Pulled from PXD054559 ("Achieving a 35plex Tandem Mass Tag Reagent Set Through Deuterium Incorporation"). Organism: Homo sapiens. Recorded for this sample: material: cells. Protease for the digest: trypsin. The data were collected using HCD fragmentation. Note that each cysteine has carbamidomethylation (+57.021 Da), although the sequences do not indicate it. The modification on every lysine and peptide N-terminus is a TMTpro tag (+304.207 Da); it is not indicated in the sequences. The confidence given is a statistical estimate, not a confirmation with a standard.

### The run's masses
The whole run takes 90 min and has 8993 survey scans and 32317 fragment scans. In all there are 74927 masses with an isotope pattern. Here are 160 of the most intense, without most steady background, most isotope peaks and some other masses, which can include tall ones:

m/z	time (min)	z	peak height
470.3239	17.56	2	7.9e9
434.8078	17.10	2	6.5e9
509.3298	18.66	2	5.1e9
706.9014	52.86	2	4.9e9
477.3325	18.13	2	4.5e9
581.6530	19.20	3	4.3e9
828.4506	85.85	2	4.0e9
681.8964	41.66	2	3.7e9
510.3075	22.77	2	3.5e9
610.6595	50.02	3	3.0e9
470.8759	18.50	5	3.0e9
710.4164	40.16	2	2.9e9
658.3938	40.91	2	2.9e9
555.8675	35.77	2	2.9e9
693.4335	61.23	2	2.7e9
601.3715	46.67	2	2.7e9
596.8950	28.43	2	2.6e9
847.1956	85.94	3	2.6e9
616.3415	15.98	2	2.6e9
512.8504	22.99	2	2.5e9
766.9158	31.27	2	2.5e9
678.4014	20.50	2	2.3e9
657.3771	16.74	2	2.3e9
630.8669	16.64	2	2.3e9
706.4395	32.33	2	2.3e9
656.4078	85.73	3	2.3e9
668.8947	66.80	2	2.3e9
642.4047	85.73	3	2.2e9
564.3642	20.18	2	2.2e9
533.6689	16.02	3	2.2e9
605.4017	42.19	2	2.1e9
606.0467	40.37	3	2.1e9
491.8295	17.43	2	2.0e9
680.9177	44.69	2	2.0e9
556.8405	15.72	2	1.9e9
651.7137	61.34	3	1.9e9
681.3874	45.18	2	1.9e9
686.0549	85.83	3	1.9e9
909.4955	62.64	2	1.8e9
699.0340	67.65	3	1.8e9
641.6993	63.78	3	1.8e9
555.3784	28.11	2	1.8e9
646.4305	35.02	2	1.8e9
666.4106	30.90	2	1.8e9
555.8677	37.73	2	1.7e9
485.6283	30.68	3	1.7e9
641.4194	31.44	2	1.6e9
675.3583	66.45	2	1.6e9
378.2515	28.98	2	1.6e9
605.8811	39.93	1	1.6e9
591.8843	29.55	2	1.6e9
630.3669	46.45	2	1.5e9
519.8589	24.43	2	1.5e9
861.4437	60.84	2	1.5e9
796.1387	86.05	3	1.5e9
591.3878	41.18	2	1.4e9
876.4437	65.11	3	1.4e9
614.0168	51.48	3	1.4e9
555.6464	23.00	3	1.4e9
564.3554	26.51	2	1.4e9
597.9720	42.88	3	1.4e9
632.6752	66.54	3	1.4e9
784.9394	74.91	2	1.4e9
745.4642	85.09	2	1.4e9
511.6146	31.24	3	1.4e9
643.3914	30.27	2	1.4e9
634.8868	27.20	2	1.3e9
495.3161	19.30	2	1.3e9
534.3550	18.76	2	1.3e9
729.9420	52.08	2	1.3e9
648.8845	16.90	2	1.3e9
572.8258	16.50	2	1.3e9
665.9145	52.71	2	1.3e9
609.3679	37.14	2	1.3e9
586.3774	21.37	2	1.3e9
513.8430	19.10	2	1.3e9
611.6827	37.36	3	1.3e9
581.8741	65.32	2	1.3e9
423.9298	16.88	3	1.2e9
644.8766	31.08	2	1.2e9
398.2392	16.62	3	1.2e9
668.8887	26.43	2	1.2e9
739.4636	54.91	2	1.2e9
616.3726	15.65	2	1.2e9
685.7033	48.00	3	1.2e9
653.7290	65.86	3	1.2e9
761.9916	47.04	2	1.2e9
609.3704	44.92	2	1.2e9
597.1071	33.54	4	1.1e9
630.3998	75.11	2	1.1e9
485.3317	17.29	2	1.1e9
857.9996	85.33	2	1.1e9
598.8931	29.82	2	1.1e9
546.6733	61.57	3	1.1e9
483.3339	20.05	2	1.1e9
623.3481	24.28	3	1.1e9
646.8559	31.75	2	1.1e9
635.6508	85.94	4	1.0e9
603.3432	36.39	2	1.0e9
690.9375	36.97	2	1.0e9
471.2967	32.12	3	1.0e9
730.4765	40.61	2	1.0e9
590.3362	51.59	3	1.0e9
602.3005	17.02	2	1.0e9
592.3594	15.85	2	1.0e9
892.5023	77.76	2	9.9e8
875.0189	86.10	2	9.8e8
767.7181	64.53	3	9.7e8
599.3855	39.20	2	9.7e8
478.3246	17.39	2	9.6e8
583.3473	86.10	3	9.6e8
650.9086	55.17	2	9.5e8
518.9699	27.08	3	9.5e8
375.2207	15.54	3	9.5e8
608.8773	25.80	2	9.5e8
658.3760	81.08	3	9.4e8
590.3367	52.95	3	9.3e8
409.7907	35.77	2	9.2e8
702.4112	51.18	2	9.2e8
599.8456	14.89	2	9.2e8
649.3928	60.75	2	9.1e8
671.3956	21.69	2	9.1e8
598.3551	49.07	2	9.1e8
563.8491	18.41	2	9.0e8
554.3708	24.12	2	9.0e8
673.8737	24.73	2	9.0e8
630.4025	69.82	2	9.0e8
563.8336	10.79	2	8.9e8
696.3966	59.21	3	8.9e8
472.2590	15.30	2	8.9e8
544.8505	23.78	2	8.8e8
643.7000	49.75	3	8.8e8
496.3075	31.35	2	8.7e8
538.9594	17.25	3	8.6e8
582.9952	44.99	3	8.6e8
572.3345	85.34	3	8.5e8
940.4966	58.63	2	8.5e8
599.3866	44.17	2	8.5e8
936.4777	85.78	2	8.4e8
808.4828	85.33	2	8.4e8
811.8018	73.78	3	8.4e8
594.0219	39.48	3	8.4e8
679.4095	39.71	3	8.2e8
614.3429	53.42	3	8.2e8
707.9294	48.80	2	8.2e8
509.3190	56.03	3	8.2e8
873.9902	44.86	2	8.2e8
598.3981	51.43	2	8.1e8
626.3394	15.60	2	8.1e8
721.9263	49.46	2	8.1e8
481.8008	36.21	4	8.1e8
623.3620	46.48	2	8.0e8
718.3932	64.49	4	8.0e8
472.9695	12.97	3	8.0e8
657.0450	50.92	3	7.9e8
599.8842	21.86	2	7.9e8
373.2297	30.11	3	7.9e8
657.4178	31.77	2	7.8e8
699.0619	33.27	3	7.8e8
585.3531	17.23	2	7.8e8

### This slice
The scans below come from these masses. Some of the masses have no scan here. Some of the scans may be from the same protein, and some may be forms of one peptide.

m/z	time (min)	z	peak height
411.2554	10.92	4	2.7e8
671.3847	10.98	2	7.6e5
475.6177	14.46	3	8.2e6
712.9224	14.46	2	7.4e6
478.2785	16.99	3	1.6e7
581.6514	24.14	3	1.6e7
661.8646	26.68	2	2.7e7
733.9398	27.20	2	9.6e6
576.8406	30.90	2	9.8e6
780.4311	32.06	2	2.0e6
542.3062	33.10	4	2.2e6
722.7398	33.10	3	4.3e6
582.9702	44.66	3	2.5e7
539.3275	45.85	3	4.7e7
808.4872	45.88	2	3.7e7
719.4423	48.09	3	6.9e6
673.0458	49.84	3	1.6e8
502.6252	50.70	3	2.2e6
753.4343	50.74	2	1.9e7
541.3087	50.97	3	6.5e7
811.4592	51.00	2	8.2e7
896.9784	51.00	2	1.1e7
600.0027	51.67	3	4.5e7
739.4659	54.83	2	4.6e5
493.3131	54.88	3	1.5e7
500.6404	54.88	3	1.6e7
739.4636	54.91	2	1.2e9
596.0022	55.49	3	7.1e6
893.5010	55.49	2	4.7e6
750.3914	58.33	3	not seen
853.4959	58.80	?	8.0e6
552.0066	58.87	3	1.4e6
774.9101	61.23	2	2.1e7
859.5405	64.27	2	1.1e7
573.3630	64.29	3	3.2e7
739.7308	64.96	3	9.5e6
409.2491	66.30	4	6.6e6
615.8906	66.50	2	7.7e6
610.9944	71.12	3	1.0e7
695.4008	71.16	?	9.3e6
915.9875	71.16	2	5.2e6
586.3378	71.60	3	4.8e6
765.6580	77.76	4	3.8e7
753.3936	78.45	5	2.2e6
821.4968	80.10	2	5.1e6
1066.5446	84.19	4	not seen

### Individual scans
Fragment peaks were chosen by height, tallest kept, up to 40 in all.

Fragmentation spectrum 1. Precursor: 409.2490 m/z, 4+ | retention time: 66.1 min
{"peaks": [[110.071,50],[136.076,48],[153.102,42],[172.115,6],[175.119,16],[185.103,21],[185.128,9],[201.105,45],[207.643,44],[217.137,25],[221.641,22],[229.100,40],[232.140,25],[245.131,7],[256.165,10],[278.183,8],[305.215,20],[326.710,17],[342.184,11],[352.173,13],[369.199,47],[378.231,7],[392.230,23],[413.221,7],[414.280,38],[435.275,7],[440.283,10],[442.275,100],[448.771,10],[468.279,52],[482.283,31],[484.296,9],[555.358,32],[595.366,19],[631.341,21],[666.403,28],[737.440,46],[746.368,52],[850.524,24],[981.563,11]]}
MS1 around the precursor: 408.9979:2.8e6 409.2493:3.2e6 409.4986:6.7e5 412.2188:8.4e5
ID: HLPMIAALLHGR selected as M+1
Certainty: secure
From: Integrator complex subunit 1 (INTS1, Q8N201)
Assignments:
110.07 → immonium H
175.12 → y1
185.10 → y3(2+)
185.13 → int. IA
201.11 → int. PM-28
217.14 → int. MI-28
221.64 → b1(2+)
229.10 → int. PM
232.14 → y2
245.13 → int. MI
256.17 → int. IAA
278.18 → b2(2+)
305.22 → tag ion
326.71 → b3(2+)
342.18 → int. LPM
352.17 → y3-17
369.20 → y3
392.23 → b4(2+)
413.22 → int. PMIA
414.28 → a1
435.28 → int. ALLH
442.28 → b1
448.77 → b5(2+)
482.28 → y4
484.30 → b6(2+)
555.36 → b2
595.37 → y5
666.40 → y6
737.44 → y7
850.52 → y8
981.56 → y9

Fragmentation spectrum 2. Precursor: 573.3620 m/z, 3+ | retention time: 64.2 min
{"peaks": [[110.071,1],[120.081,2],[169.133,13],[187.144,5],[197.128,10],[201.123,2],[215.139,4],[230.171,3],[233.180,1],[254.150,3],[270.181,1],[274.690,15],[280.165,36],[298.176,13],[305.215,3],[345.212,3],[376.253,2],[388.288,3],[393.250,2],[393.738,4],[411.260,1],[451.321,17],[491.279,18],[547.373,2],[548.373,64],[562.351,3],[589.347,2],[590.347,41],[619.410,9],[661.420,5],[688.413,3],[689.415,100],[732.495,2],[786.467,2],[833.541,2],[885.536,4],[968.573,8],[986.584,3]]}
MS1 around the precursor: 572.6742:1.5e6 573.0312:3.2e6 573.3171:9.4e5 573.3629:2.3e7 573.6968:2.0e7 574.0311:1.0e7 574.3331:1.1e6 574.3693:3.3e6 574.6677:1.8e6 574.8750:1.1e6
ID: ADVVPVTLAPK
Certainty: secure
From: Claspin (CLSPN, Q9HAW4)
Assignments:
169.13 → int. VP-28
187.14 → int. TL-28
197.13 → int. VP
201.12 → int. VT
215.14 → int. TL
274.69 → y2(2+)
280.17 → int. PVT-18
298.18 → int. PVT
305.22 → tag ion
376.25 → b1
411.26 → int. PVTL
451.32 → y1
491.28 → b2
548.37 → y2
562.35 → a3
590.35 → b3
619.41 → y3
661.42 → a4
689.42 → b4
732.50 → y4
786.47 → b5
833.54 → y5
885.54 → b6
968.57 → b7-18
986.58 → b7

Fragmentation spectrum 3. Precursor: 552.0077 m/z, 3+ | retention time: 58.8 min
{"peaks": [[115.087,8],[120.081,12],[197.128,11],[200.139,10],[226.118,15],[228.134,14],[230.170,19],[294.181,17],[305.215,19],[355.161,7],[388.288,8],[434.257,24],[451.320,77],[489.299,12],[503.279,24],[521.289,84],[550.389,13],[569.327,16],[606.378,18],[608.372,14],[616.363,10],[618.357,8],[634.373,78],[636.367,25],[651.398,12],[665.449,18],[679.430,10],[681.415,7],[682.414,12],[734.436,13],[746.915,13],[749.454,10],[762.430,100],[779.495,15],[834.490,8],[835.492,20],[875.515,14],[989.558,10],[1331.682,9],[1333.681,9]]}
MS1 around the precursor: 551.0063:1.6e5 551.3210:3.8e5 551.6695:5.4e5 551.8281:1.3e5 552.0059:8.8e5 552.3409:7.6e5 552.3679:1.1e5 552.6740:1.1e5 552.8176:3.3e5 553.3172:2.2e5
ID: ESLQLNLTK
Certainty: secure
From: Microtubule-associated protein RP/EB family member 1 (MAPRE1, Q15691)
Assignments:
200.14 → int. LN-28
228.13 → int. LN
305.22 → tag ion
434.26 → b1
451.32 → y1
503.28 → b2-18
521.29 → b2
606.38 → a3
616.36 → b3-18
634.37 → b3
665.45 → y3
734.44 → a4
762.43 → b4
779.50 → y4
875.52 → b5
989.56 → b6

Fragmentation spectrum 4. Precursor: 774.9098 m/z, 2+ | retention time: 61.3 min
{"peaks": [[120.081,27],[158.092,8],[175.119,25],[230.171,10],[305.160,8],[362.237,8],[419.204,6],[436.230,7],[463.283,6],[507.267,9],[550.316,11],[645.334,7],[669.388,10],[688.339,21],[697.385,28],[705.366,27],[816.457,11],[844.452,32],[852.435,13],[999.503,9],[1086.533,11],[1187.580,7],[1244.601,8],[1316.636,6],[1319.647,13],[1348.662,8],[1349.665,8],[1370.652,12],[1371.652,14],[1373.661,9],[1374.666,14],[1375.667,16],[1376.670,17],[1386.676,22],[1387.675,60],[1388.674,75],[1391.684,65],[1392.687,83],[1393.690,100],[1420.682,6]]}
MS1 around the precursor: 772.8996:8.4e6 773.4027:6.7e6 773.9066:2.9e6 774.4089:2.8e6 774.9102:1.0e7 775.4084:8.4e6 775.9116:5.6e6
ID: GTSFFPTAGGFR
Certainty: secure
From: Claspin (CLSPN, Q9HAW4)
Assignments:
120.08 → immonium F
158.09 → y1-17
175.12 → y1
305.16 → y2-17
362.24 → b1
419.20 → y4-17
436.23 → y4
463.28 → b2
507.27 → y5
550.32 → b3
669.39 → a4
688.34 → y7-17
697.39 → b4
705.37 → y7
816.46 → a5
844.45 → b5
852.44 → y8
999.50 → y9
1086.53 → y10
1187.58 → y11

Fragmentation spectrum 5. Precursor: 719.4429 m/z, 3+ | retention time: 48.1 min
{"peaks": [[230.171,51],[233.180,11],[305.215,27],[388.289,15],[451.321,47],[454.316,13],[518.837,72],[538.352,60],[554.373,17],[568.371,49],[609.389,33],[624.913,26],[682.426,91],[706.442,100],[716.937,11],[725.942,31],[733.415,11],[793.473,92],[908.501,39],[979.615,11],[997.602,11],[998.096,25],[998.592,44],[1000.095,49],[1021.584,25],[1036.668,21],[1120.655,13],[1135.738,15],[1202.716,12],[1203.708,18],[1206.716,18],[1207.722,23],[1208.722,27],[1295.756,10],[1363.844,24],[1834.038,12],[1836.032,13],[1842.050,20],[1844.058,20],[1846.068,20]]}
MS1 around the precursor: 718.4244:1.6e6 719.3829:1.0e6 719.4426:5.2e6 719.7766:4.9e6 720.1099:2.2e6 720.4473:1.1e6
ID: GKIEVLDSPASK
Certainty: secure
From: NOP protein chaperone 1 (NOPCHAP1, Q8N5I9)
Assignments:
305.22 → tag ion
451.32 → y1
454.32 → b3(2+)
518.84 → b4(2+)
538.35 → y2
568.37 → b5(2+)
609.39 → y3
624.91 → b6(2+)
682.43 → b7(2+)
706.44 → y4
716.94 → b8-18(2+)
725.94 → b8(2+)
793.47 → y5
908.50 → y6
1021.58 → y7
1036.67 → b4
1120.66 → y8
1135.74 → b5
1363.84 → b7

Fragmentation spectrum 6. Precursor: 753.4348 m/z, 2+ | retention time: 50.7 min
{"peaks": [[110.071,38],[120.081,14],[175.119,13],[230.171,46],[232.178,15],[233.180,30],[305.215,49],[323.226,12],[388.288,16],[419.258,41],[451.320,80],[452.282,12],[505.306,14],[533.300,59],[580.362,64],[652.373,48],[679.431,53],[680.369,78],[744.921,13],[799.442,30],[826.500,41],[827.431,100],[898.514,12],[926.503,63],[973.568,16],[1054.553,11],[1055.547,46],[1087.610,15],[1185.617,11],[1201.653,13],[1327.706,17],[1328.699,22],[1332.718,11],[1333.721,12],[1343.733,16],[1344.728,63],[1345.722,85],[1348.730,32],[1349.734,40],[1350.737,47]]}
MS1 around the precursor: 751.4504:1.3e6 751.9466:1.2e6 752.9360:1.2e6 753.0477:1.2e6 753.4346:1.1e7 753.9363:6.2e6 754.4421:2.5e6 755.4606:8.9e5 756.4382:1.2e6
ID: NNFFVEK
Certainty: secure
From: Ubiquitin carboxyl-terminal hydrolase 39 (USP39, Q53GS9)
Assignments:
120.08 → immonium F
305.22 → tag ion
419.26 → b1
451.32 → y1
505.31 → a2
533.30 → b2
580.36 → y2
652.37 → a3
679.43 → y3
680.37 → b3
744.92 → parent-17(2+)
799.44 → a4
826.50 → y4
827.43 → b4
898.51 → a5
926.50 → b5
973.57 → y5
1055.55 → b6
1087.61 → y6

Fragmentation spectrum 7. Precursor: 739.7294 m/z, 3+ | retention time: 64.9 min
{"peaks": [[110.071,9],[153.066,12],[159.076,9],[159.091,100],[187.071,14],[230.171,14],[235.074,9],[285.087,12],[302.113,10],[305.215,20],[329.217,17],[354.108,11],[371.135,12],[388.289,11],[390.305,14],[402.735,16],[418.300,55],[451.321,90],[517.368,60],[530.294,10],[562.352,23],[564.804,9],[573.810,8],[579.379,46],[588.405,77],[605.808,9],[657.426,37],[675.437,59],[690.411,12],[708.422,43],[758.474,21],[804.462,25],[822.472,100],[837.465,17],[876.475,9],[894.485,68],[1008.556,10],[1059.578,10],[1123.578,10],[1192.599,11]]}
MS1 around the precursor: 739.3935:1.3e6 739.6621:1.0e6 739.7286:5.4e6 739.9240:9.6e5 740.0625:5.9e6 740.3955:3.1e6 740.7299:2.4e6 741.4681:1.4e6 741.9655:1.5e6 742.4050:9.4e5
ID: IVASM[Oxidation]WDSLGEEQK
Certainty: secure
From: TOX high mobility group box family member 4 (TOX4, O94842) (or a close relative)
Assignments:
159.08 → int. AS
159.09 → immonium W
187.07 → int. GE
235.07 → int. SM[Oxidation]
302.11 → int. WD
305.22 → tag ion
390.31 → a1
418.30 → b1
451.32 → y1
517.37 → b2
562.35 → y2-17
579.38 → y2
588.41 → b3
657.43 → b4-18
675.44 → b4
690.41 → y3-18
708.42 → y3
758.47 → b5-64
804.46 → b5-18
822.47 → b5
837.47 → y4
876.48 → y5-18
894.49 → y5
1008.56 → b6
1059.58 → b7-64
1123.58 → b7
1192.60 → b8-18

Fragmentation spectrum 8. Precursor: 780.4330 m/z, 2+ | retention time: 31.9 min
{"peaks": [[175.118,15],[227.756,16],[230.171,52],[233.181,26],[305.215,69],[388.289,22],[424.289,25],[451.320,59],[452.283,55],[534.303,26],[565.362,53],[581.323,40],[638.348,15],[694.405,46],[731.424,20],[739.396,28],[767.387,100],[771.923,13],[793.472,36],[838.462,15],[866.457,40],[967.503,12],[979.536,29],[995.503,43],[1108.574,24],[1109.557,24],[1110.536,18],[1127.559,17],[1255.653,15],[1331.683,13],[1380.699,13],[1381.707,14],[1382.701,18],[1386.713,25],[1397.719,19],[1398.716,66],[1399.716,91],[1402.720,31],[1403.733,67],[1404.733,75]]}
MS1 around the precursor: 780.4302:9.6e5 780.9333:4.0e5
ID: FEGEVENK
Certainty: secure
From: A-kinase anchor protein 17A (AKAP17A, Q02040)
Assignments:
305.22 → tag ion
424.29 → a1
451.32 → y1
452.28 → b1
565.36 → y2
581.32 → b2
638.35 → b3
694.41 → y3
739.40 → a4
767.39 → b4
771.92 → parent-17(2+)
793.47 → y4
838.46 → a5
866.46 → b5
967.50 → a6
979.54 → y6
995.50 → b6
1108.57 → y7

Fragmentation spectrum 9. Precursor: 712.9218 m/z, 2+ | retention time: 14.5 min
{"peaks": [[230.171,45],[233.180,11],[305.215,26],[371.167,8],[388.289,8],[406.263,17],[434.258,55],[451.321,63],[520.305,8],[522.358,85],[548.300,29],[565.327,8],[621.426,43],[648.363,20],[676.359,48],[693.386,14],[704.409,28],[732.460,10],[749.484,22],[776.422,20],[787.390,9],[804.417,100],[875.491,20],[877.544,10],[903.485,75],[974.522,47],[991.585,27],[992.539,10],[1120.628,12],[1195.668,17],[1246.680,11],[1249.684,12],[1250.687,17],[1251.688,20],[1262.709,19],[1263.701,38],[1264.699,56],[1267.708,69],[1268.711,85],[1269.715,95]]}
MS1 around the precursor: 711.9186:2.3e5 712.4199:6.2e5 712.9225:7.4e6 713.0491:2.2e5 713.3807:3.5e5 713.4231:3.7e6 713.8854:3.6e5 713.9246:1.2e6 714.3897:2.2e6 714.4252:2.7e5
ID: ENQQVAK
Certainty: secure
From: Ran guanine nucleotide release factor (RANGRF, Q9HD47)
Assignments:
305.22 → tag ion
371.17 → int. NQQ
406.26 → a1
434.26 → b1
451.32 → y1
520.31 → a2
522.36 → y2
548.30 → b2
621.43 → y3
648.36 → a3
676.36 → b3
704.41 → parent-17(2+)
732.46 → y4-17
749.48 → y4
776.42 → a4
787.39 → b4-17
804.42 → b4
875.49 → a5
877.54 → y5
903.49 → b5
974.52 → b6
991.59 → y6

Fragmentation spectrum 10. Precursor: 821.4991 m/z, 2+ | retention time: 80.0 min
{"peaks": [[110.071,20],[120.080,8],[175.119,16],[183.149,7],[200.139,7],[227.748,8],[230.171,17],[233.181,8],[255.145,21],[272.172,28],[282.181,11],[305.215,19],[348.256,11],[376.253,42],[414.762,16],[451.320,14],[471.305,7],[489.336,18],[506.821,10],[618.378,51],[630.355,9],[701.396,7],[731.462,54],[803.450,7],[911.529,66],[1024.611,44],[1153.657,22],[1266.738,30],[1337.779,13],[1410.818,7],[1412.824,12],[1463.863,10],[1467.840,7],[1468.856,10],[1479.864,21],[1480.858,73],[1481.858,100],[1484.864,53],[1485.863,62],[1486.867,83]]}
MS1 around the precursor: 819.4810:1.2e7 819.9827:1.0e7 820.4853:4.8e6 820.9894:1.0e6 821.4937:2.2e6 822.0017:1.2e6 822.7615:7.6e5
ID: ALELPLAASSIPR
Certainty: secure
From: Microtubule-associated protein 1S (MAP1S, Q66K74)
Assignments:
175.12 → y1
255.15 → y2-17
272.17 → y2
282.18 → int. PLA
305.22 → tag ion
348.26 → a1
376.25 → b1
489.34 → b2
618.38 → b3
630.36 → y6
701.40 → y7
731.46 → b4
911.53 → y9
1024.61 → y10
1153.66 → y11
1266.74 → y12

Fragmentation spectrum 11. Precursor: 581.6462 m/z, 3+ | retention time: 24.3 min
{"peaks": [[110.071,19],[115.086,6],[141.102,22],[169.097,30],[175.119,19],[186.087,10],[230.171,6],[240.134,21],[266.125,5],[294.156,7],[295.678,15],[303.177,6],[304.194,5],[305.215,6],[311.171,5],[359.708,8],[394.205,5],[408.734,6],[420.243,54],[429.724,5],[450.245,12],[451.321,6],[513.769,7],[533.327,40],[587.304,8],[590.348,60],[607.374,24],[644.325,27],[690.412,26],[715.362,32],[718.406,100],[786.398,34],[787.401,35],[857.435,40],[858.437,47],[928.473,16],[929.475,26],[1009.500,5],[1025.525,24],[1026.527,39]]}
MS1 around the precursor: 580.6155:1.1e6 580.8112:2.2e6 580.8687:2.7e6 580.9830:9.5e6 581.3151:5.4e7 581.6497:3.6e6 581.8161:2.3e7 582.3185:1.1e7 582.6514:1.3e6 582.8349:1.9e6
ID: DLGQPAAAAGHFQR
Certainty: secure
From: 40-kDa huntingtin-associated protein (F8A1, P23610)
Assignments:
110.07 → immonium H
141.10 → int. PA-28
169.10 → int. PA
175.12 → y1
186.09 → int. GQ
240.13 → int. PAA
266.13 → int. AGH
294.16 → y4(2+)
303.18 → y2
305.22 → tag ion
311.17 → int. PAAA
420.24 → b1
450.25 → y3
533.33 → b2
587.30 → y4
590.35 → b3
644.33 → y5
690.41 → a4
715.36 → y6
718.41 → b4
786.40 → y7
787.40 → y7 M+1
857.44 → y8
928.47 → y9
1025.53 → y10

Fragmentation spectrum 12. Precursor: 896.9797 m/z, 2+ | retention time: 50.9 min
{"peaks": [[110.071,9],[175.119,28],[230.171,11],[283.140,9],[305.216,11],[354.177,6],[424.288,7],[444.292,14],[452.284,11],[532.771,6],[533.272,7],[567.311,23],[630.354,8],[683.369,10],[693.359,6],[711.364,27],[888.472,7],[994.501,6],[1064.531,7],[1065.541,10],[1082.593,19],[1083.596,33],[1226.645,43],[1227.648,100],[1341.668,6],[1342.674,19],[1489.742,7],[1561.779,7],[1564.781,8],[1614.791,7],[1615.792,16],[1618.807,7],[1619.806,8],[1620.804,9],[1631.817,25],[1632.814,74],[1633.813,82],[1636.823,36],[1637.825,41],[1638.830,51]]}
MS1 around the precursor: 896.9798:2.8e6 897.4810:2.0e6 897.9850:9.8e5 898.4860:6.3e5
ID: FDGSPGQAVGEVVAR
Certainty: secure
From: Signal-induced proliferation-associated protein 1 (SIPA1, Q96FS4)
Assignments:
175.12 → y1
283.14 → int. PGQ
305.22 → tag ion
354.18 → int. PGQA
424.29 → a1
444.29 → y4
452.28 → b1
567.31 → b2
630.35 → y6
683.37 → a4
693.36 → b4-18
711.36 → b4
888.47 → parent-17(2+)
1064.53 → b8
1082.59 → y11
1226.65 → y13
1341.67 → y14

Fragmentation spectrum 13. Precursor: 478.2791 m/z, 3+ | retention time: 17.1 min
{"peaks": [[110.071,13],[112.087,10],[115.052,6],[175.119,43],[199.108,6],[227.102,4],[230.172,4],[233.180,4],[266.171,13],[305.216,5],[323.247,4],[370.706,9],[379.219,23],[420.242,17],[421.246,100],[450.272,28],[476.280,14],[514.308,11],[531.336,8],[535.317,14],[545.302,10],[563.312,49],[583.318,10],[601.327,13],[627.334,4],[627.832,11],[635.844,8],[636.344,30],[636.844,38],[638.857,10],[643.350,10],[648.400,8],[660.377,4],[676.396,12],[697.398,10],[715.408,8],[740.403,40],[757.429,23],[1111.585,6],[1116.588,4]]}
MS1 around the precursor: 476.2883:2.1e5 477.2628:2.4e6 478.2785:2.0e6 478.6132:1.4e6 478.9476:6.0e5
ID: GGGSLPESLRR
Certainty: secure
From: UDP-glucose 4-epimerase (GALE, Q14376)
Assignments:
112.09 → immonium R-17
175.12 → y1
199.11 → int. PE-28
227.10 → int. PE
266.17 → y4(2+)
305.22 → tag ion
370.71 → y6-17(2+)
379.22 → y6(2+)
476.28 → b3
514.31 → y4-17
531.34 → y4
535.32 → a4
545.30 → b4-18
563.31 → b4
583.32 → int. PESLR
643.35 → y5-17
648.40 → a5
660.38 → y5
676.40 → b5
740.40 → y6-17
757.43 → y6

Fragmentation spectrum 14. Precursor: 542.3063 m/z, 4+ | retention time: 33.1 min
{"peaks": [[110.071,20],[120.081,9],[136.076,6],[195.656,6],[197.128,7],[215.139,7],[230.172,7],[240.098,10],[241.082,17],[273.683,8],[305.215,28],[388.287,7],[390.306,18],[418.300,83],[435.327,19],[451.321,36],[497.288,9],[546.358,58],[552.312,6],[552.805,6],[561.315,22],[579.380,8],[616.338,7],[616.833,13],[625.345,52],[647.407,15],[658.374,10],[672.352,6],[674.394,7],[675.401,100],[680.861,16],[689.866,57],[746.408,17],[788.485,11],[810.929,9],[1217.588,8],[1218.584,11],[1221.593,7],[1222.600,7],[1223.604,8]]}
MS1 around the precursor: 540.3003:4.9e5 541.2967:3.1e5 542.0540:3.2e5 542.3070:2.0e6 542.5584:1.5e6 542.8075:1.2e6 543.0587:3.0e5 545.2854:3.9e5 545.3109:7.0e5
ID: LQELEQQREEQK
Certainty: secure
From: A-kinase anchor protein 17A (AKAP17A, Q02040)
Assignments:
305.22 → tag ion
390.31 → a1
418.30 → b1
451.32 → y1
497.29 → y5(2+)
546.36 → b2
552.31 → y6-18(2+)
552.81 → y6-17(2+)
561.32 → y6(2+)
579.38 → y2
616.34 → y7-18(2+)
616.83 → y7-17(2+)
625.35 → y7(2+)
647.41 → a3
658.37 → b3-17
675.40 → b3
680.86 → y8-18(2+)
689.87 → y8(2+)
746.41 → y9(2+)
788.49 → b4
810.93 → y10(2+)

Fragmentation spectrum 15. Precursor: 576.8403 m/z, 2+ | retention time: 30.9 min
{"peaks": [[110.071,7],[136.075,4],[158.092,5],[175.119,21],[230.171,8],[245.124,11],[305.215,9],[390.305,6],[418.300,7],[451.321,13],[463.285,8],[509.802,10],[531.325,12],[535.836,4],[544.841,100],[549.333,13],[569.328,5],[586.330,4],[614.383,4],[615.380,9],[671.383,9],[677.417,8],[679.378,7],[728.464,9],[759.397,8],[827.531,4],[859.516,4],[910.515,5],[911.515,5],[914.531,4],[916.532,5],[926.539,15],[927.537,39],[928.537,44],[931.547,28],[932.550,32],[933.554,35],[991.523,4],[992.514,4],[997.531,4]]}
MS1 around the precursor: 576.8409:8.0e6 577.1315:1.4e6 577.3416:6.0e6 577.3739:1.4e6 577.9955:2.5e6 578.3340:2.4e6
ID: LGM[Oxidation]GLVSR
Certainty: probable
From: ADP-ribosylation factor GTPase-activating protein 2 (ARFGAP2, Q8N6H7)
Assignments:
158.09 → y1-17
175.12 → y1
245.12 → y2-17
305.22 → tag ion
390.31 → a1
418.30 → b1
531.33 → y5
544.84 → parent-64(2+)
615.38 → b4-64
671.38 → y7-64
679.38 → b4
728.46 → b5-64
827.53 → b6-64

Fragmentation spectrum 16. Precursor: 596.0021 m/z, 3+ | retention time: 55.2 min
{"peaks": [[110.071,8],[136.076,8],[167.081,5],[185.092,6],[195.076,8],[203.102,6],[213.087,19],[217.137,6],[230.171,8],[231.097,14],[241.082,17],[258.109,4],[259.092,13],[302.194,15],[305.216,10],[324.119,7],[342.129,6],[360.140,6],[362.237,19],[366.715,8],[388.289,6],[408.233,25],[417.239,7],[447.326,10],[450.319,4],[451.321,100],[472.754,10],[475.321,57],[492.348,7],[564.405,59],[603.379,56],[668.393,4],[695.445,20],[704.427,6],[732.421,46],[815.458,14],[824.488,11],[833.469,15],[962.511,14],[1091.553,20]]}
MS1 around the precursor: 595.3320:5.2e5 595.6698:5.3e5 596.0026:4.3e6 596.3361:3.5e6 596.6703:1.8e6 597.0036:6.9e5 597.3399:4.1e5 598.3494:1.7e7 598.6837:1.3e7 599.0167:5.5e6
ID: GIQETEEMLK
Certainty: secure
From: Mitochondrial ubiquitin ligase activator of NFKB 1 (MUL1, Q969V5)
Assignments:
203.10 → int. ET-28
213.09 → int. ET-18
231.10 → int. ET
241.08 → int. EE-18
258.11 → int. QE
259.09 → int. EE
305.22 → tag ion
342.13 → int. ETE-18
360.14 → int. ETE
362.24 → b1
447.33 → a2
451.32 → y1
475.32 → b2
564.41 → y2
603.38 → b3
695.45 → y3
704.43 → a4
732.42 → b4
815.46 → b5-18
824.49 → y4
833.47 → b5
962.51 → b6
1091.55 → b7

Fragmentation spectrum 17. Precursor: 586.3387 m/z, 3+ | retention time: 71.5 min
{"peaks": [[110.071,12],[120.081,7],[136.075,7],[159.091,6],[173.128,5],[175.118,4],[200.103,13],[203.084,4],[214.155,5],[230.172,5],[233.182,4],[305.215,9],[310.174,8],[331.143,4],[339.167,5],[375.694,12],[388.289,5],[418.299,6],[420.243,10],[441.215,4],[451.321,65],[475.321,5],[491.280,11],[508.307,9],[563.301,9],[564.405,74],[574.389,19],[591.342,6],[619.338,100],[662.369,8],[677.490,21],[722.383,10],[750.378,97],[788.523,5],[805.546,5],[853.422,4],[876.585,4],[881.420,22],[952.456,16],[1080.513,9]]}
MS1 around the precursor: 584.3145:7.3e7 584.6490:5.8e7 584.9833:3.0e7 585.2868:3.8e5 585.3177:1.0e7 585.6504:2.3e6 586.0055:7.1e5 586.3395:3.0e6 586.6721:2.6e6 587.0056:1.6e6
ID: DAQMMAQILK
Certainty: secure
From: Transcription initiation factor TFIID subunit 9 (TAF9, Q16594)
Assignments:
200.10 → int. AQ
203.08 → int. MA
305.22 → tag ion
331.14 → int. AQM
420.24 → b1
451.32 → y1
491.28 → b2
564.41 → y2
591.34 → a3
619.34 → b3
677.49 → y3
722.38 → a4
750.38 → b4
788.52 → y4-17
805.55 → y4
853.42 → a5
876.59 → y5
881.42 → b5
952.46 → b6
1080.51 → b7

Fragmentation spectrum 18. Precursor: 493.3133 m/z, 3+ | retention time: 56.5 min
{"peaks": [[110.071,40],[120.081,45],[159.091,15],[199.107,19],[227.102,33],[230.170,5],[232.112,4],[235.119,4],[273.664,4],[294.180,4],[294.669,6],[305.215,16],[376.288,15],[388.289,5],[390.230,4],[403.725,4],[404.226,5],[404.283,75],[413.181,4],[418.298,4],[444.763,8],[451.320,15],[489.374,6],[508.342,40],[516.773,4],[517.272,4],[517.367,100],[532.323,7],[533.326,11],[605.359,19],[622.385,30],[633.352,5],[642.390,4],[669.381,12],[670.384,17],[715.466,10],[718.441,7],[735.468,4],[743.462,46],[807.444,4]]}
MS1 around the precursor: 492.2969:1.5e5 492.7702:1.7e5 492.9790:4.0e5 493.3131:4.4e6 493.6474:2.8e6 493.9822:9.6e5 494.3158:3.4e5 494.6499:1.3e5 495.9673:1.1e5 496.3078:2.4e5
ID: VIPELNGK
Certainty: secure
From: Glyceraldehyde-3-phosphate dehydrogenase (GAPDH, P04406)
Assignments:
199.11 → int. PE-28
227.10 → int. PE
305.22 → tag ion
376.29 → a1
404.28 → b1
451.32 → y1
489.37 → a2
508.34 → y2
517.37 → b2
605.36 → y3-17
622.39 → y3
715.47 → a4
718.44 → y4-17
735.47 → y4
743.46 → b4

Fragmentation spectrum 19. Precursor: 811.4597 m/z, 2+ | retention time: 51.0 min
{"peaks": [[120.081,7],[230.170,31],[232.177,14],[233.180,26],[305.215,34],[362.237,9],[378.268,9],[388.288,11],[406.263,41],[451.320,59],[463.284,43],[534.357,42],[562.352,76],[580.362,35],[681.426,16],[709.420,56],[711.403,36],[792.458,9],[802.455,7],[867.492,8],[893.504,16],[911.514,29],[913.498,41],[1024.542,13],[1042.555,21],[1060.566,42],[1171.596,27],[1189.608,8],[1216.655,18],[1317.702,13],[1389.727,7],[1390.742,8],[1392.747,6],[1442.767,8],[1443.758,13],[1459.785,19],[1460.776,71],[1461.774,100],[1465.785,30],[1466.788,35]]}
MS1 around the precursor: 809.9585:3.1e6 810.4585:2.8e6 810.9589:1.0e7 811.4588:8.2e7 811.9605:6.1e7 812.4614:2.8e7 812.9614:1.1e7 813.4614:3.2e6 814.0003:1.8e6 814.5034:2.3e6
ID: TGVFTTMEK
Certainty: secure
From: Glyceraldehyde-3-phosphate dehydrogenase (GAPDH, P04406)
Assignments:
120.08 → immonium F
305.22 → tag ion
378.27 → a1
406.26 → b1
451.32 → y1
463.28 → b2
534.36 → a3
562.35 → b3
580.36 → y2
681.43 → a4
709.42 → b4
711.40 → y3
792.46 → b5-18
802.46 → parent-18(2+)
893.50 → b6-18
911.51 → b6
913.50 → y5
1024.54 → b7-18
1042.56 → b7
1060.57 → y6
1171.60 → b8
1216.66 → y8

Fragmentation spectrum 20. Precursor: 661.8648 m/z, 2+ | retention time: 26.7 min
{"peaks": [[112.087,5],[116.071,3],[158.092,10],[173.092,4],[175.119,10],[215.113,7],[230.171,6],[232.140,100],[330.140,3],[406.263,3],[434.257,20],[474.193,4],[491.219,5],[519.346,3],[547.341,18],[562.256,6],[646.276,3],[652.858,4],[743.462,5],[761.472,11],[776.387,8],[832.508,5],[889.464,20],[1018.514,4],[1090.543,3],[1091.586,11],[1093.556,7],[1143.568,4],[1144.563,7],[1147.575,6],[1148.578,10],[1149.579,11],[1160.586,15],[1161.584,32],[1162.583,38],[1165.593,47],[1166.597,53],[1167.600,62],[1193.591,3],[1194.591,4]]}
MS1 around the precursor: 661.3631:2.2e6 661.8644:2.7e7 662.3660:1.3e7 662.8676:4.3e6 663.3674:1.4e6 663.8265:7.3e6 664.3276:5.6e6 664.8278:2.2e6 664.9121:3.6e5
ID: ELLTAGSDGR
Certainty: secure
From: NOP protein chaperone 1 (NOPCHAP1, Q8N5I9)
Assignments:
112.09 → immonium R-17
158.09 → y1-17
173.09 → int. TA
175.12 → y1
215.11 → y2-17
232.14 → y2
330.14 → y3-17
406.26 → a1
434.26 → b1
474.19 → y5-17
491.22 → y5
519.35 → a2
547.34 → b2
562.26 → y6
646.28 → y7-17
652.86 → parent-18(2+)
743.46 → b4-18
761.47 → b4
776.39 → y8
832.51 → b5
889.46 → y9
1091.59 → b8

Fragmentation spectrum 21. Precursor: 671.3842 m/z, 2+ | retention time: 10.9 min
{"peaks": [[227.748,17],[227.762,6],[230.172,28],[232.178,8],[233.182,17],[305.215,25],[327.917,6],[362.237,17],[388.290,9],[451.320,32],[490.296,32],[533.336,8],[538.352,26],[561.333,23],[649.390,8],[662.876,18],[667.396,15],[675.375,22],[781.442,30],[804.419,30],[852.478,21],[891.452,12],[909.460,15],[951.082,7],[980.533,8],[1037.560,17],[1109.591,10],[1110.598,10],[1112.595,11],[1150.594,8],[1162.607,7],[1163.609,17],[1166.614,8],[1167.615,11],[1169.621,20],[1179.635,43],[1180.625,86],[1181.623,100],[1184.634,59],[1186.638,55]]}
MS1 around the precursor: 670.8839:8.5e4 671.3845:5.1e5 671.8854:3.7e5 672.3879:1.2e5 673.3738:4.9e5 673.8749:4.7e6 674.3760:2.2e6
ID: GQANESK
Certainty: secure
From: Integrator complex subunit 1 (INTS1, Q8N201)
Assignments:
305.22 → tag ion
362.24 → b1
451.32 → y1
490.30 → b2
533.34 → a3
538.35 → y2
561.33 → b3
649.39 → y3-18
662.88 → parent-17(2+)
667.40 → y3
675.38 → b4
781.44 → y4
804.42 → b5
852.48 → y5
891.45 → b6
980.53 → y6

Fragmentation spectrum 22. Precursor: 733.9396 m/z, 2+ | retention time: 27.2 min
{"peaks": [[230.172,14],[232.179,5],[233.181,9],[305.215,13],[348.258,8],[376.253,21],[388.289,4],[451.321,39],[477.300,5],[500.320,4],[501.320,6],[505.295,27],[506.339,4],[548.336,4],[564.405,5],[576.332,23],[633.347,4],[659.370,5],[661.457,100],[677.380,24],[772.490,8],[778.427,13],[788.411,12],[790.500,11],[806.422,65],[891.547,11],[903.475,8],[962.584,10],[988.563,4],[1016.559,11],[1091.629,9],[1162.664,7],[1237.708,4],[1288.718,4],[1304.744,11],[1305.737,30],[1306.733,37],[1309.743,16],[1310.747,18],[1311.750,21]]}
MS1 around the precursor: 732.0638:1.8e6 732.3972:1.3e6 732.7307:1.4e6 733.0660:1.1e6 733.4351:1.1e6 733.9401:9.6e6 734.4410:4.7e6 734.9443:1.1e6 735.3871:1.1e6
ID: AEATEPLK
Certainty: secure
From: Transcription initiation factor TFIID subunit 6 (TAF6, P49848)
Assignments:
305.22 → tag ion
348.26 → a1
376.25 → b1
451.32 → y1
477.30 → a2
505.30 → b2
548.34 → a3
564.41 → y2
576.33 → b3
659.37 → b4-18
661.46 → y3
677.38 → b4
772.49 → y4-18
778.43 → a5
788.41 → b5-18
790.50 → y4
806.42 → b5
891.55 → y5
903.48 → b6
962.58 → y6
988.56 → a7
1016.56 → b7
1091.63 → y7

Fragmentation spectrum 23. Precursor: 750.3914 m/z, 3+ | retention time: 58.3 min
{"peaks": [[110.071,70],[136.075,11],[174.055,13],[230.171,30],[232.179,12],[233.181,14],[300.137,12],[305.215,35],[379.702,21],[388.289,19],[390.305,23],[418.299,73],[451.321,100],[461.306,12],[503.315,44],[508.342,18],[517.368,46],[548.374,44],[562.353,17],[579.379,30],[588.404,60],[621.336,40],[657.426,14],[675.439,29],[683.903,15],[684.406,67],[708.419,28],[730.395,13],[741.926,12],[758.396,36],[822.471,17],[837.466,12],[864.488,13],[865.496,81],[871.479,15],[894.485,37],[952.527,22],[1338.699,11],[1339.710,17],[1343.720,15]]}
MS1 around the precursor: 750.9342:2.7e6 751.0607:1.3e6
Compared with scan 7, the neutral mass is about 31.99 Da heavier. The peaks in common include that scan's b3, b4, b5, y1, y2, y3, y4 and y5.
ID: IVASM[Oxidation]W[Dioxidation]DSLGEEQK
Certainty: probable
From: TOX high mobility group box family member 4 (TOX4, O94842) (or a close relative)
Assignments:
305.22 → tag ion
390.31 → a1
418.30 → b1
451.32 → y1
517.37 → b2
562.35 → y2-17
579.38 → y2
588.40 → b3
657.43 → b4-18
675.44 → b4
708.42 → y3
822.47 → b5
837.47 → y4
894.49 → y5

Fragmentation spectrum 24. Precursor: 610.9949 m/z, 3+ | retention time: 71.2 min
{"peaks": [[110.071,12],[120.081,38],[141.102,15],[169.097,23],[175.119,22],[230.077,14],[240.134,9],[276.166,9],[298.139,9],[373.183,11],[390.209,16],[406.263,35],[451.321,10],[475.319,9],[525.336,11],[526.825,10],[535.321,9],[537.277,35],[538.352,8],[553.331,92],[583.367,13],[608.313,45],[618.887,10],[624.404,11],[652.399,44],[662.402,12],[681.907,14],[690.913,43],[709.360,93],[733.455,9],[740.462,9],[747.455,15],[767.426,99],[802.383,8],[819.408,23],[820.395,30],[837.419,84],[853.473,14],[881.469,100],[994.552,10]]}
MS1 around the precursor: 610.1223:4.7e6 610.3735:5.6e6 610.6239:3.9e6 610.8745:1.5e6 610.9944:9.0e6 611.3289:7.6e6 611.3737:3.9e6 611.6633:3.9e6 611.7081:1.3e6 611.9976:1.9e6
ID: TFVDNIQTAFNTR
Certainty: secure
From: Integrator complex subunit 1 (INTS1, Q8N201)
Assignments:
120.08 → immonium F
175.12 → y1
230.08 → int. DN
276.17 → y2
373.18 → y3-17
390.21 → y3
406.26 → b1
525.34 → a2
535.32 → b2-18
537.28 → y4
553.33 → b2
608.31 → y5
624.40 → a3
652.40 → b3
709.36 → y6
767.43 → b4
819.41 → y7-18
820.40 → y7-17
837.42 → y7
853.47 → a5
881.47 → b5
994.55 → b6

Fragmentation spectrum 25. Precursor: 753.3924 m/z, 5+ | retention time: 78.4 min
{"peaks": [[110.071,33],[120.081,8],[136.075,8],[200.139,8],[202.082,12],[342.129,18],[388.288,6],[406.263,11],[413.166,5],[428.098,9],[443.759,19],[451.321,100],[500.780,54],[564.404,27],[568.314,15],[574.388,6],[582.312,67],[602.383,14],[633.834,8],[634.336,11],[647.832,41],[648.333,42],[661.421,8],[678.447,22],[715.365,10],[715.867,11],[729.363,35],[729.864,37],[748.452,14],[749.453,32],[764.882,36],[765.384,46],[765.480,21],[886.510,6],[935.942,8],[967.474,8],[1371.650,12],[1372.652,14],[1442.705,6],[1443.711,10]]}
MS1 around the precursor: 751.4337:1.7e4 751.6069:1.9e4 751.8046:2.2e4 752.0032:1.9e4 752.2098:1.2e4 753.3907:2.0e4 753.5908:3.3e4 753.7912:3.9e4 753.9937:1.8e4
ID: TPVFHNYMYAPEDAEVLRPYSNVSNLK
Certainty: secure
From: Myotubularin-related protein 5 (SBF1, O95248)
Assignments:
110.07 → immonium H
120.08 → immonium F
136.08 → immonium Y
202.08 → int. SN
342.13 → int. PED
406.26 → b1
413.17 → int. APED
443.76 → b5(2+)
451.32 → y1
500.78 → b6(2+)
564.40 → y2
574.39 → a3
582.31 → b7(2+)
602.38 → b3
647.83 → b8(2+)
648.33 → b8(2+) M+1
661.42 → y3-17
678.45 → y3
729.36 → b9(2+)
729.86 → b9(2+) M+1
748.45 → y4-17
749.45 → b4
764.88 → b10(2+)
765.38 → b10(2+) M+1
765.48 → y4
886.51 → b5

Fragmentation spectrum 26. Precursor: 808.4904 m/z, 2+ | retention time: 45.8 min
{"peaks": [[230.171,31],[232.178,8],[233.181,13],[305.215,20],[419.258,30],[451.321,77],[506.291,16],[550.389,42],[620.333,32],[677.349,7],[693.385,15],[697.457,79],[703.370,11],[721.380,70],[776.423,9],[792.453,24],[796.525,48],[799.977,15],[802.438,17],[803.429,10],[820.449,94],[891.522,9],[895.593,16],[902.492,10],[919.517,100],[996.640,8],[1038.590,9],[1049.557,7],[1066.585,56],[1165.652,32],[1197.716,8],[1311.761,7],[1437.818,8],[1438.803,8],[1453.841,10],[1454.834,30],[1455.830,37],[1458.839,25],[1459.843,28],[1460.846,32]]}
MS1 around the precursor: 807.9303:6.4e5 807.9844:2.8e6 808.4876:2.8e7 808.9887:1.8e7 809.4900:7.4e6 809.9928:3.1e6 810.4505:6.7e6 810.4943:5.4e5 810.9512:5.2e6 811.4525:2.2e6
ID: NSNTVVFVK
Certainty: secure
From: TOX high mobility group box family member 4 (TOX4, O94842)
Assignments:
305.22 → tag ion
419.26 → b1
451.32 → y1
506.29 → b2
550.39 → y2
620.33 → b3
693.39 → a4
697.46 → y3
703.37 → b4-18
721.38 → b4
792.45 → a5
796.53 → y4
799.98 → parent-17(2+)
802.44 → b5-18
803.43 → b5-17
820.45 → b5
891.52 → a6
895.59 → y5
902.49 → b6-17
919.52 → b6
996.64 → y6
1038.59 → a7
1049.56 → b7-17
1066.59 → b7
1165.65 → b8
1197.72 → y8

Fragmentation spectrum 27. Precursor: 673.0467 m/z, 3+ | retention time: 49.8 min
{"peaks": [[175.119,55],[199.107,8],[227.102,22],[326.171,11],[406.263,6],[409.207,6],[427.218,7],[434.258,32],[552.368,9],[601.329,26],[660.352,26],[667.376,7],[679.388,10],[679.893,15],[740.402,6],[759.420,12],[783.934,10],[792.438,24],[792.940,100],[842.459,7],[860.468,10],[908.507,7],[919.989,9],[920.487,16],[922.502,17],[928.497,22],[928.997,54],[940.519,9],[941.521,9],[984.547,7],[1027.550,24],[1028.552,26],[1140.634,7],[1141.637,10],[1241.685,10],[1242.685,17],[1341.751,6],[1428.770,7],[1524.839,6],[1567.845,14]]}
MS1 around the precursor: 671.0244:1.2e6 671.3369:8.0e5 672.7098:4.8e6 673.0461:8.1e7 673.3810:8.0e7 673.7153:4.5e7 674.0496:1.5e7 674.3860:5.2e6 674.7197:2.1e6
ID: EPEVTISSIRPISER
Certainty: probable
From: ADP-ribosylation factor GTPase-activating protein 2 (ARFGAP2, Q8N6H7)
Assignments:
175.12 → y1
199.11 → int. PE-28
227.10 → int. PE
326.17 → int. PEV
406.26 → a1
427.22 → int. PEVT
434.26 → b1
601.33 → y5
660.35 → b3
667.38 → parent-17(3+)
679.39 → y12(2+)
679.89 → y12(2+) M+1
740.40 → y6-17
759.42 → b4
783.93 → y14-17(2+)
792.44 → y14(2+)
842.46 → b5-18
860.47 → b5
940.52 → y8-17
941.52 → y8-17 M+1
1027.55 → y9-17
1028.55 → y9-17 M+1
1140.63 → y10-17
1141.64 → y10-17 M+1
1241.69 → y11-17
1242.69 → b9-18

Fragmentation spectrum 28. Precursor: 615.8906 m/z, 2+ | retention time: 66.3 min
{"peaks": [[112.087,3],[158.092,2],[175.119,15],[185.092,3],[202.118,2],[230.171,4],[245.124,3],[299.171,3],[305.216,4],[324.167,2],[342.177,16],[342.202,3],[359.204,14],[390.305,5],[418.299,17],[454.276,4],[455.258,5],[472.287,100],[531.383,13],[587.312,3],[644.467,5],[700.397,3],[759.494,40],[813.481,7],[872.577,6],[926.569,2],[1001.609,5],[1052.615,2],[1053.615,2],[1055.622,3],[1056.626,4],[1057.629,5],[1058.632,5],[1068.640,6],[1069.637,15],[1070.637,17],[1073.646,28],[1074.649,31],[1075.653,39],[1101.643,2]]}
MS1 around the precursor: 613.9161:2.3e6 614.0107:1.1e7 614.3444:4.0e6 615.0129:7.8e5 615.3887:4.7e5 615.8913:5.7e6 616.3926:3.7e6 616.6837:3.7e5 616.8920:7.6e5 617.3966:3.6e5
ID: LIIDLPSR
Certainty: secure
From: DNA replication ATP-dependent helicase/nuclease DNA2 (DNA2, P51530)
Assignments:
112.09 → immonium R-17
158.09 → y1-17
175.12 → y1
185.09 → int. PS
245.12 → y2-17
305.22 → tag ion
342.18 → y3-17
342.20 → int. IID
359.20 → y3
390.31 → a1
418.30 → b1
454.28 → y4-18
455.26 → y4-17
472.29 → y4
531.38 → b2
587.31 → y5
644.47 → b3
700.40 → y6
759.49 → b4
813.48 → y7
872.58 → b5

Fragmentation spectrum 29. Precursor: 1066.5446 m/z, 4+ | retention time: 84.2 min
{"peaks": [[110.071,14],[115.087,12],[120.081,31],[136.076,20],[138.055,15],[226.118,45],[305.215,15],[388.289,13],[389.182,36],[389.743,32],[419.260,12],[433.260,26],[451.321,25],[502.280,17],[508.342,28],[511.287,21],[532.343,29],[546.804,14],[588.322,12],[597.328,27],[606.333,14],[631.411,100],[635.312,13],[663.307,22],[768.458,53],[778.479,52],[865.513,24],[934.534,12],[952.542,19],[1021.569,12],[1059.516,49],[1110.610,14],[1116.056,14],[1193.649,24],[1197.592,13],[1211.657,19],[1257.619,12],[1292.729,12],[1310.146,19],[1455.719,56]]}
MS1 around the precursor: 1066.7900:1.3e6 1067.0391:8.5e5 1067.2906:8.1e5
ID: NLVFSSSATVYGNPQYLPLDEAHPTGGCTNPYGK
Certainty: probable
From: UDP-glucose 4-epimerase (GALE, Q14376)
Assignments:
110.07 → immonium H
120.08 → immonium F
136.08 → immonium Y
226.12 → int. PQ
305.22 → tag ion
389.18 → int. PQY
419.26 → b1
451.32 → y1
508.34 → y2
532.34 → b2
631.41 → b3
663.31 → int. PLDEAH
768.46 → y4
778.48 → b4
865.51 → b5
934.53 → b6-18
952.54 → b6
1021.57 → b7-18
1059.52 → y17(2+)
1110.61 → b8
1116.06 → y18(2+)
1193.65 → b9-18
1197.59 → y19(2+)
1211.66 → b9
1257.62 → y9
1292.73 → b10-18
1310.15 → y21(2+)
1455.72 → y11

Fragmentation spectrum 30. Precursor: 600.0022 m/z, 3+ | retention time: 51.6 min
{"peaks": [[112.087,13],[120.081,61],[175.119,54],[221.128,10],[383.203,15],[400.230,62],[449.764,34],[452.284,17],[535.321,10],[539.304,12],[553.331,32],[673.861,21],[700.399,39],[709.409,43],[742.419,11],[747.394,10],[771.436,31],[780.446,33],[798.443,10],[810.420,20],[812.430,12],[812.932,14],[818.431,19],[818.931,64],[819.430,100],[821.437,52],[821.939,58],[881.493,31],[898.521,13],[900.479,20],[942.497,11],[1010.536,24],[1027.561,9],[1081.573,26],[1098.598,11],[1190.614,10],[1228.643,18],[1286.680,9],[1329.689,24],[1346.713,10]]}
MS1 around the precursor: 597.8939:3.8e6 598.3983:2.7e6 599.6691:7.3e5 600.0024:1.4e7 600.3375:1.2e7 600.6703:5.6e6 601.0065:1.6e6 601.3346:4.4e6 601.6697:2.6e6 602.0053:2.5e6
ID: FTFAETAGLRPGAR
Certainty: secure
From: Signal-induced proliferation-associated protein 1 (SIPA1, Q96FS4)
Assignments:
112.09 → immonium R-17
120.08 → immonium F
175.12 → y1
383.20 → y4-17
400.23 → y4
449.76 → y9(2+)
452.28 → b1
535.32 → b2-18
539.30 → y5-17
553.33 → b2
673.86 → y13(2+)
700.40 → b3
709.41 → y7-17
771.44 → b4
780.45 → y8-17
881.49 → y9-17
898.52 → y9
900.48 → b5
1010.54 → y10-17
1027.56 → y10
1081.57 → y11-17
1098.60 → y11
1228.64 → y12-17
1329.69 → y13-17
1346.71 → y13

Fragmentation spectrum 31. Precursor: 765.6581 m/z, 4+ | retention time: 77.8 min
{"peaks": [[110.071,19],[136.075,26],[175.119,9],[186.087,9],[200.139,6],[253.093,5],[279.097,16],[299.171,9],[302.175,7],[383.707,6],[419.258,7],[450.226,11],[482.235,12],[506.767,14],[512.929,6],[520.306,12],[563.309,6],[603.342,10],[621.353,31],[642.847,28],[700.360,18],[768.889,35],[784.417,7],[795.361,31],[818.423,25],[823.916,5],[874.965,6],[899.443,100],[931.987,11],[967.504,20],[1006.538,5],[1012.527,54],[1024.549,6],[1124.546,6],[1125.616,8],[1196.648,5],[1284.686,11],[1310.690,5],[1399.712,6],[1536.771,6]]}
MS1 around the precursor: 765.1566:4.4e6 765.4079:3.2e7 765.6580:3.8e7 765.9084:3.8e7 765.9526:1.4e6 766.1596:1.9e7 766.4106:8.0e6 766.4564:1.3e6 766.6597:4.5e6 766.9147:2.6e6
ID: NTTYDLIANIVHDGKPSEGSYR selected as M+1
Certainty: secure
From: Ubiquitin carboxyl-terminal hydrolase 39 (USP39, Q53GS9)
Assignments:
110.07 → immonium H
136.08 → immonium Y
175.12 → y1
186.09 → int. AN
253.09 → int. HD
279.10 → int. YD
299.17 → int. IAN
419.26 → b1
482.24 → y4
512.93 → y11(3+)
520.31 → b2
603.34 → b3-18
621.35 → b3
642.85 → y9(2+)
700.36 → y10(2+)
768.89 → y11(2+)
784.42 → b4
795.36 → y7
818.42 → y12(2+)
874.97 → y13(2+)
899.44 → b5
931.99 → y14(2+)
967.50 → y15(2+)
1012.53 → b6
1125.62 → b7
1196.65 → b8
1284.69 → y9
1310.69 → b9
1399.71 → y10
1536.77 → y11

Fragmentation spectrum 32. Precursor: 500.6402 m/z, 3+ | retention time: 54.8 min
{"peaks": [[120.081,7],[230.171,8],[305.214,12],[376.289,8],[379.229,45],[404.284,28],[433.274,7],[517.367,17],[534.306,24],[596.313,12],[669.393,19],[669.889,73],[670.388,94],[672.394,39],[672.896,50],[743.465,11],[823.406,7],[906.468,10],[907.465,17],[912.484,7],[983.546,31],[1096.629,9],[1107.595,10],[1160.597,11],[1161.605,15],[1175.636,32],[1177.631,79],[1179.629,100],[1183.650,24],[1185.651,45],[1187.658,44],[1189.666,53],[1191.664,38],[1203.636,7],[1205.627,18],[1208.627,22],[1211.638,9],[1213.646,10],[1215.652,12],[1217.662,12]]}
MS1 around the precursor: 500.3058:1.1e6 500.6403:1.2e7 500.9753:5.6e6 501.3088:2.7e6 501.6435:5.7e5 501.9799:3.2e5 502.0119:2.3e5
ID: no reliable match

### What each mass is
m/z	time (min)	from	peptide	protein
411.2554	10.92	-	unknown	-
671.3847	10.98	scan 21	GQANESK	INTS1
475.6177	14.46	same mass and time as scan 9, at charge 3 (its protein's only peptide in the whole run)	ENQQVAK	RANGRF (rests on one peptide)
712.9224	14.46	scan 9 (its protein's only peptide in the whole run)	ENQQVAK	RANGRF (rests on one peptide)
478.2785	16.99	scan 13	GGGSLPESLRR	GALE
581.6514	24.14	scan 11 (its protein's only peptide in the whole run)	DLGQPAAAAGHFQR	F8A1 (rests on one peptide)
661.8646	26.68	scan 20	ELLTAGSDGR	NOPCHAP1
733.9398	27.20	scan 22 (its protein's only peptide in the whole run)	AEATEPLK	TAF6 (rests on one peptide)
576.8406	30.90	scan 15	LGM[Oxidation]GLVSR	ARFGAP2
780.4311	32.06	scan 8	FEGEVENK	AKAP17A
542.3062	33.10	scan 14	LQELEQQREEQK	AKAP17A
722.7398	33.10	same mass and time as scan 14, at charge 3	LQELEQQREEQK	AKAP17A
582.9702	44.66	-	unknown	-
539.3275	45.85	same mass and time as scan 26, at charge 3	NSNTVVFVK	TOX4
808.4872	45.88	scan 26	NSNTVVFVK	TOX4
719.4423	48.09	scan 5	GKIEVLDSPASK	NOPCHAP1
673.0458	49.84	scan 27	EPEVTISSIRPISER	ARFGAP2
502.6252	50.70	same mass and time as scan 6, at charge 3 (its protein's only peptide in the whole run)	NNFFVEK	USP39 (rests on one peptide)
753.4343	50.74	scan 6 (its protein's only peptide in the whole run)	NNFFVEK	USP39 (rests on one peptide)
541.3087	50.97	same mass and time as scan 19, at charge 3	TGVFTTMEK	GAPDH
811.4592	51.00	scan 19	TGVFTTMEK	GAPDH
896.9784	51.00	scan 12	FDGSPGQAVGEVVAR	SIPA1
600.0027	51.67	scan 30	FTFAETAGLRPGAR	SIPA1
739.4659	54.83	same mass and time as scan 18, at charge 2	VIPELNGK	GAPDH
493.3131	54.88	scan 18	VIPELNGK	GAPDH
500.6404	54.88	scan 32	unknown	-
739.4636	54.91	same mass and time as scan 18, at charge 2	VIPELNGK	GAPDH
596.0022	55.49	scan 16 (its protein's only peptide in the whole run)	GIQETEEMLK	MUL1 (rests on one peptide)
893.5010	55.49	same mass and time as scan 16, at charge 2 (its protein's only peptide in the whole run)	GIQETEEMLK	MUL1 (rests on one peptide)
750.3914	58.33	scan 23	IVASM[Oxidation]W[Dioxidation]DSLGEEQK	TOX4 (or a close relative)
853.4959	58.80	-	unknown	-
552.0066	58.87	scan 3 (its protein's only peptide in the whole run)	ESLQLNLTK	MAPRE1 (rests on one peptide)
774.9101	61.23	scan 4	GTSFFPTAGGFR	CLSPN
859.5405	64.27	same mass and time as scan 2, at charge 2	ADVVPVTLAPK	CLSPN
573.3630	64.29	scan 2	ADVVPVTLAPK	CLSPN
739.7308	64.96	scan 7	IVASM[Oxidation]WDSLGEEQK	TOX4 (or a close relative)
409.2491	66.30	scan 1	HLPMIAALLHGR selected as M+1	INTS1
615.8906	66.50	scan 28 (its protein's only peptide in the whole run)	LIIDLPSR	DNA2 (rests on one peptide)
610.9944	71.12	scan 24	TFVDNIQTAFNTR	INTS1
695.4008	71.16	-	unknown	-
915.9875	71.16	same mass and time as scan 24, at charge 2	TFVDNIQTAFNTR	INTS1
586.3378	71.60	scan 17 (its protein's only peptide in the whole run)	DAQMMAQILK	TAF9 (rests on one peptide)
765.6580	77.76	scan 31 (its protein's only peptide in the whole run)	NTTYDLIANIVHDGKPSEGSYR selected as M+1	USP39 (rests on one peptide)
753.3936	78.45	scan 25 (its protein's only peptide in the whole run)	TPVFHNYMYAPEDAEVLRPYSNVSNLK	SBF1 (rests on one peptide)
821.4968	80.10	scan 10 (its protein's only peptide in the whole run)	ALELPLAASSIPR	MAP1S (rests on one peptide)
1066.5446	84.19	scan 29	NLVFSSSATVYGNPQYLPLDEAHPTGGCTNPYGK	GALE

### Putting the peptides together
- Scans 1, 21 and 24: 3 peptides of Integrator complex subunit 1 (INTS1, Q8N201). These scans cover residues 34-40, 248-260 and 1880-1891 of its 2190 residues.
- Scans 2 and 4: 2 peptides of Claspin (CLSPN, Q9HAW4). These scans cover residues 570-580 and 796-807 of its 1339 residues.
- Scans 5 and 20: 2 peptides of NOP protein chaperone 1 (NOPCHAP1, Q8N5I9). These scans cover residues 28-37 and 171-182 of its 185 residues.
- Scans 6 and 31: 2 peptides of Ubiquitin carboxyl-terminal hydrolase 39 (USP39, Q53GS9). These scans cover residues 460-466 and 494-515 of its 565 residues.
- Scans 7, 23 and 26: 2 peptides of TOX high mobility group box family member 4 (TOX4, O94842). These scans cover residues 256-269 and 613-621 of its 621 residues. 1 of the peptides could also come from a close relative.
- Scans 8 and 14: 2 peptides of A-kinase anchor protein 17A (AKAP17A, Q02040). These scans cover residues 79-86 and 278-289 of its 695 residues.
- Scans 12 and 30: 2 peptides of Signal-induced proliferation-associated protein 1 (SIPA1, Q96FS4). These scans cover residues 661-675 and 714-727 of its 1042 residues.
- Scans 13 and 29: 2 peptides of UDP-glucose 4-epimerase (GALE, Q14376). These scans cover residues 41-51 and 126-159 of its 348 residues.
- Scans 15 and 27: 2 peptides of ADP-ribosylation factor GTPase-activating protein 2 (ARFGAP2, Q8N6H7). These scans cover residues 306-313 and 388-402 of its 521 residues.
- Scans 18 and 19: 2 peptides of Glyceraldehyde-3-phosphate dehydrogenase (GAPDH, P04406). These scans cover residues 99-107 and 220-227 of its 335 residues.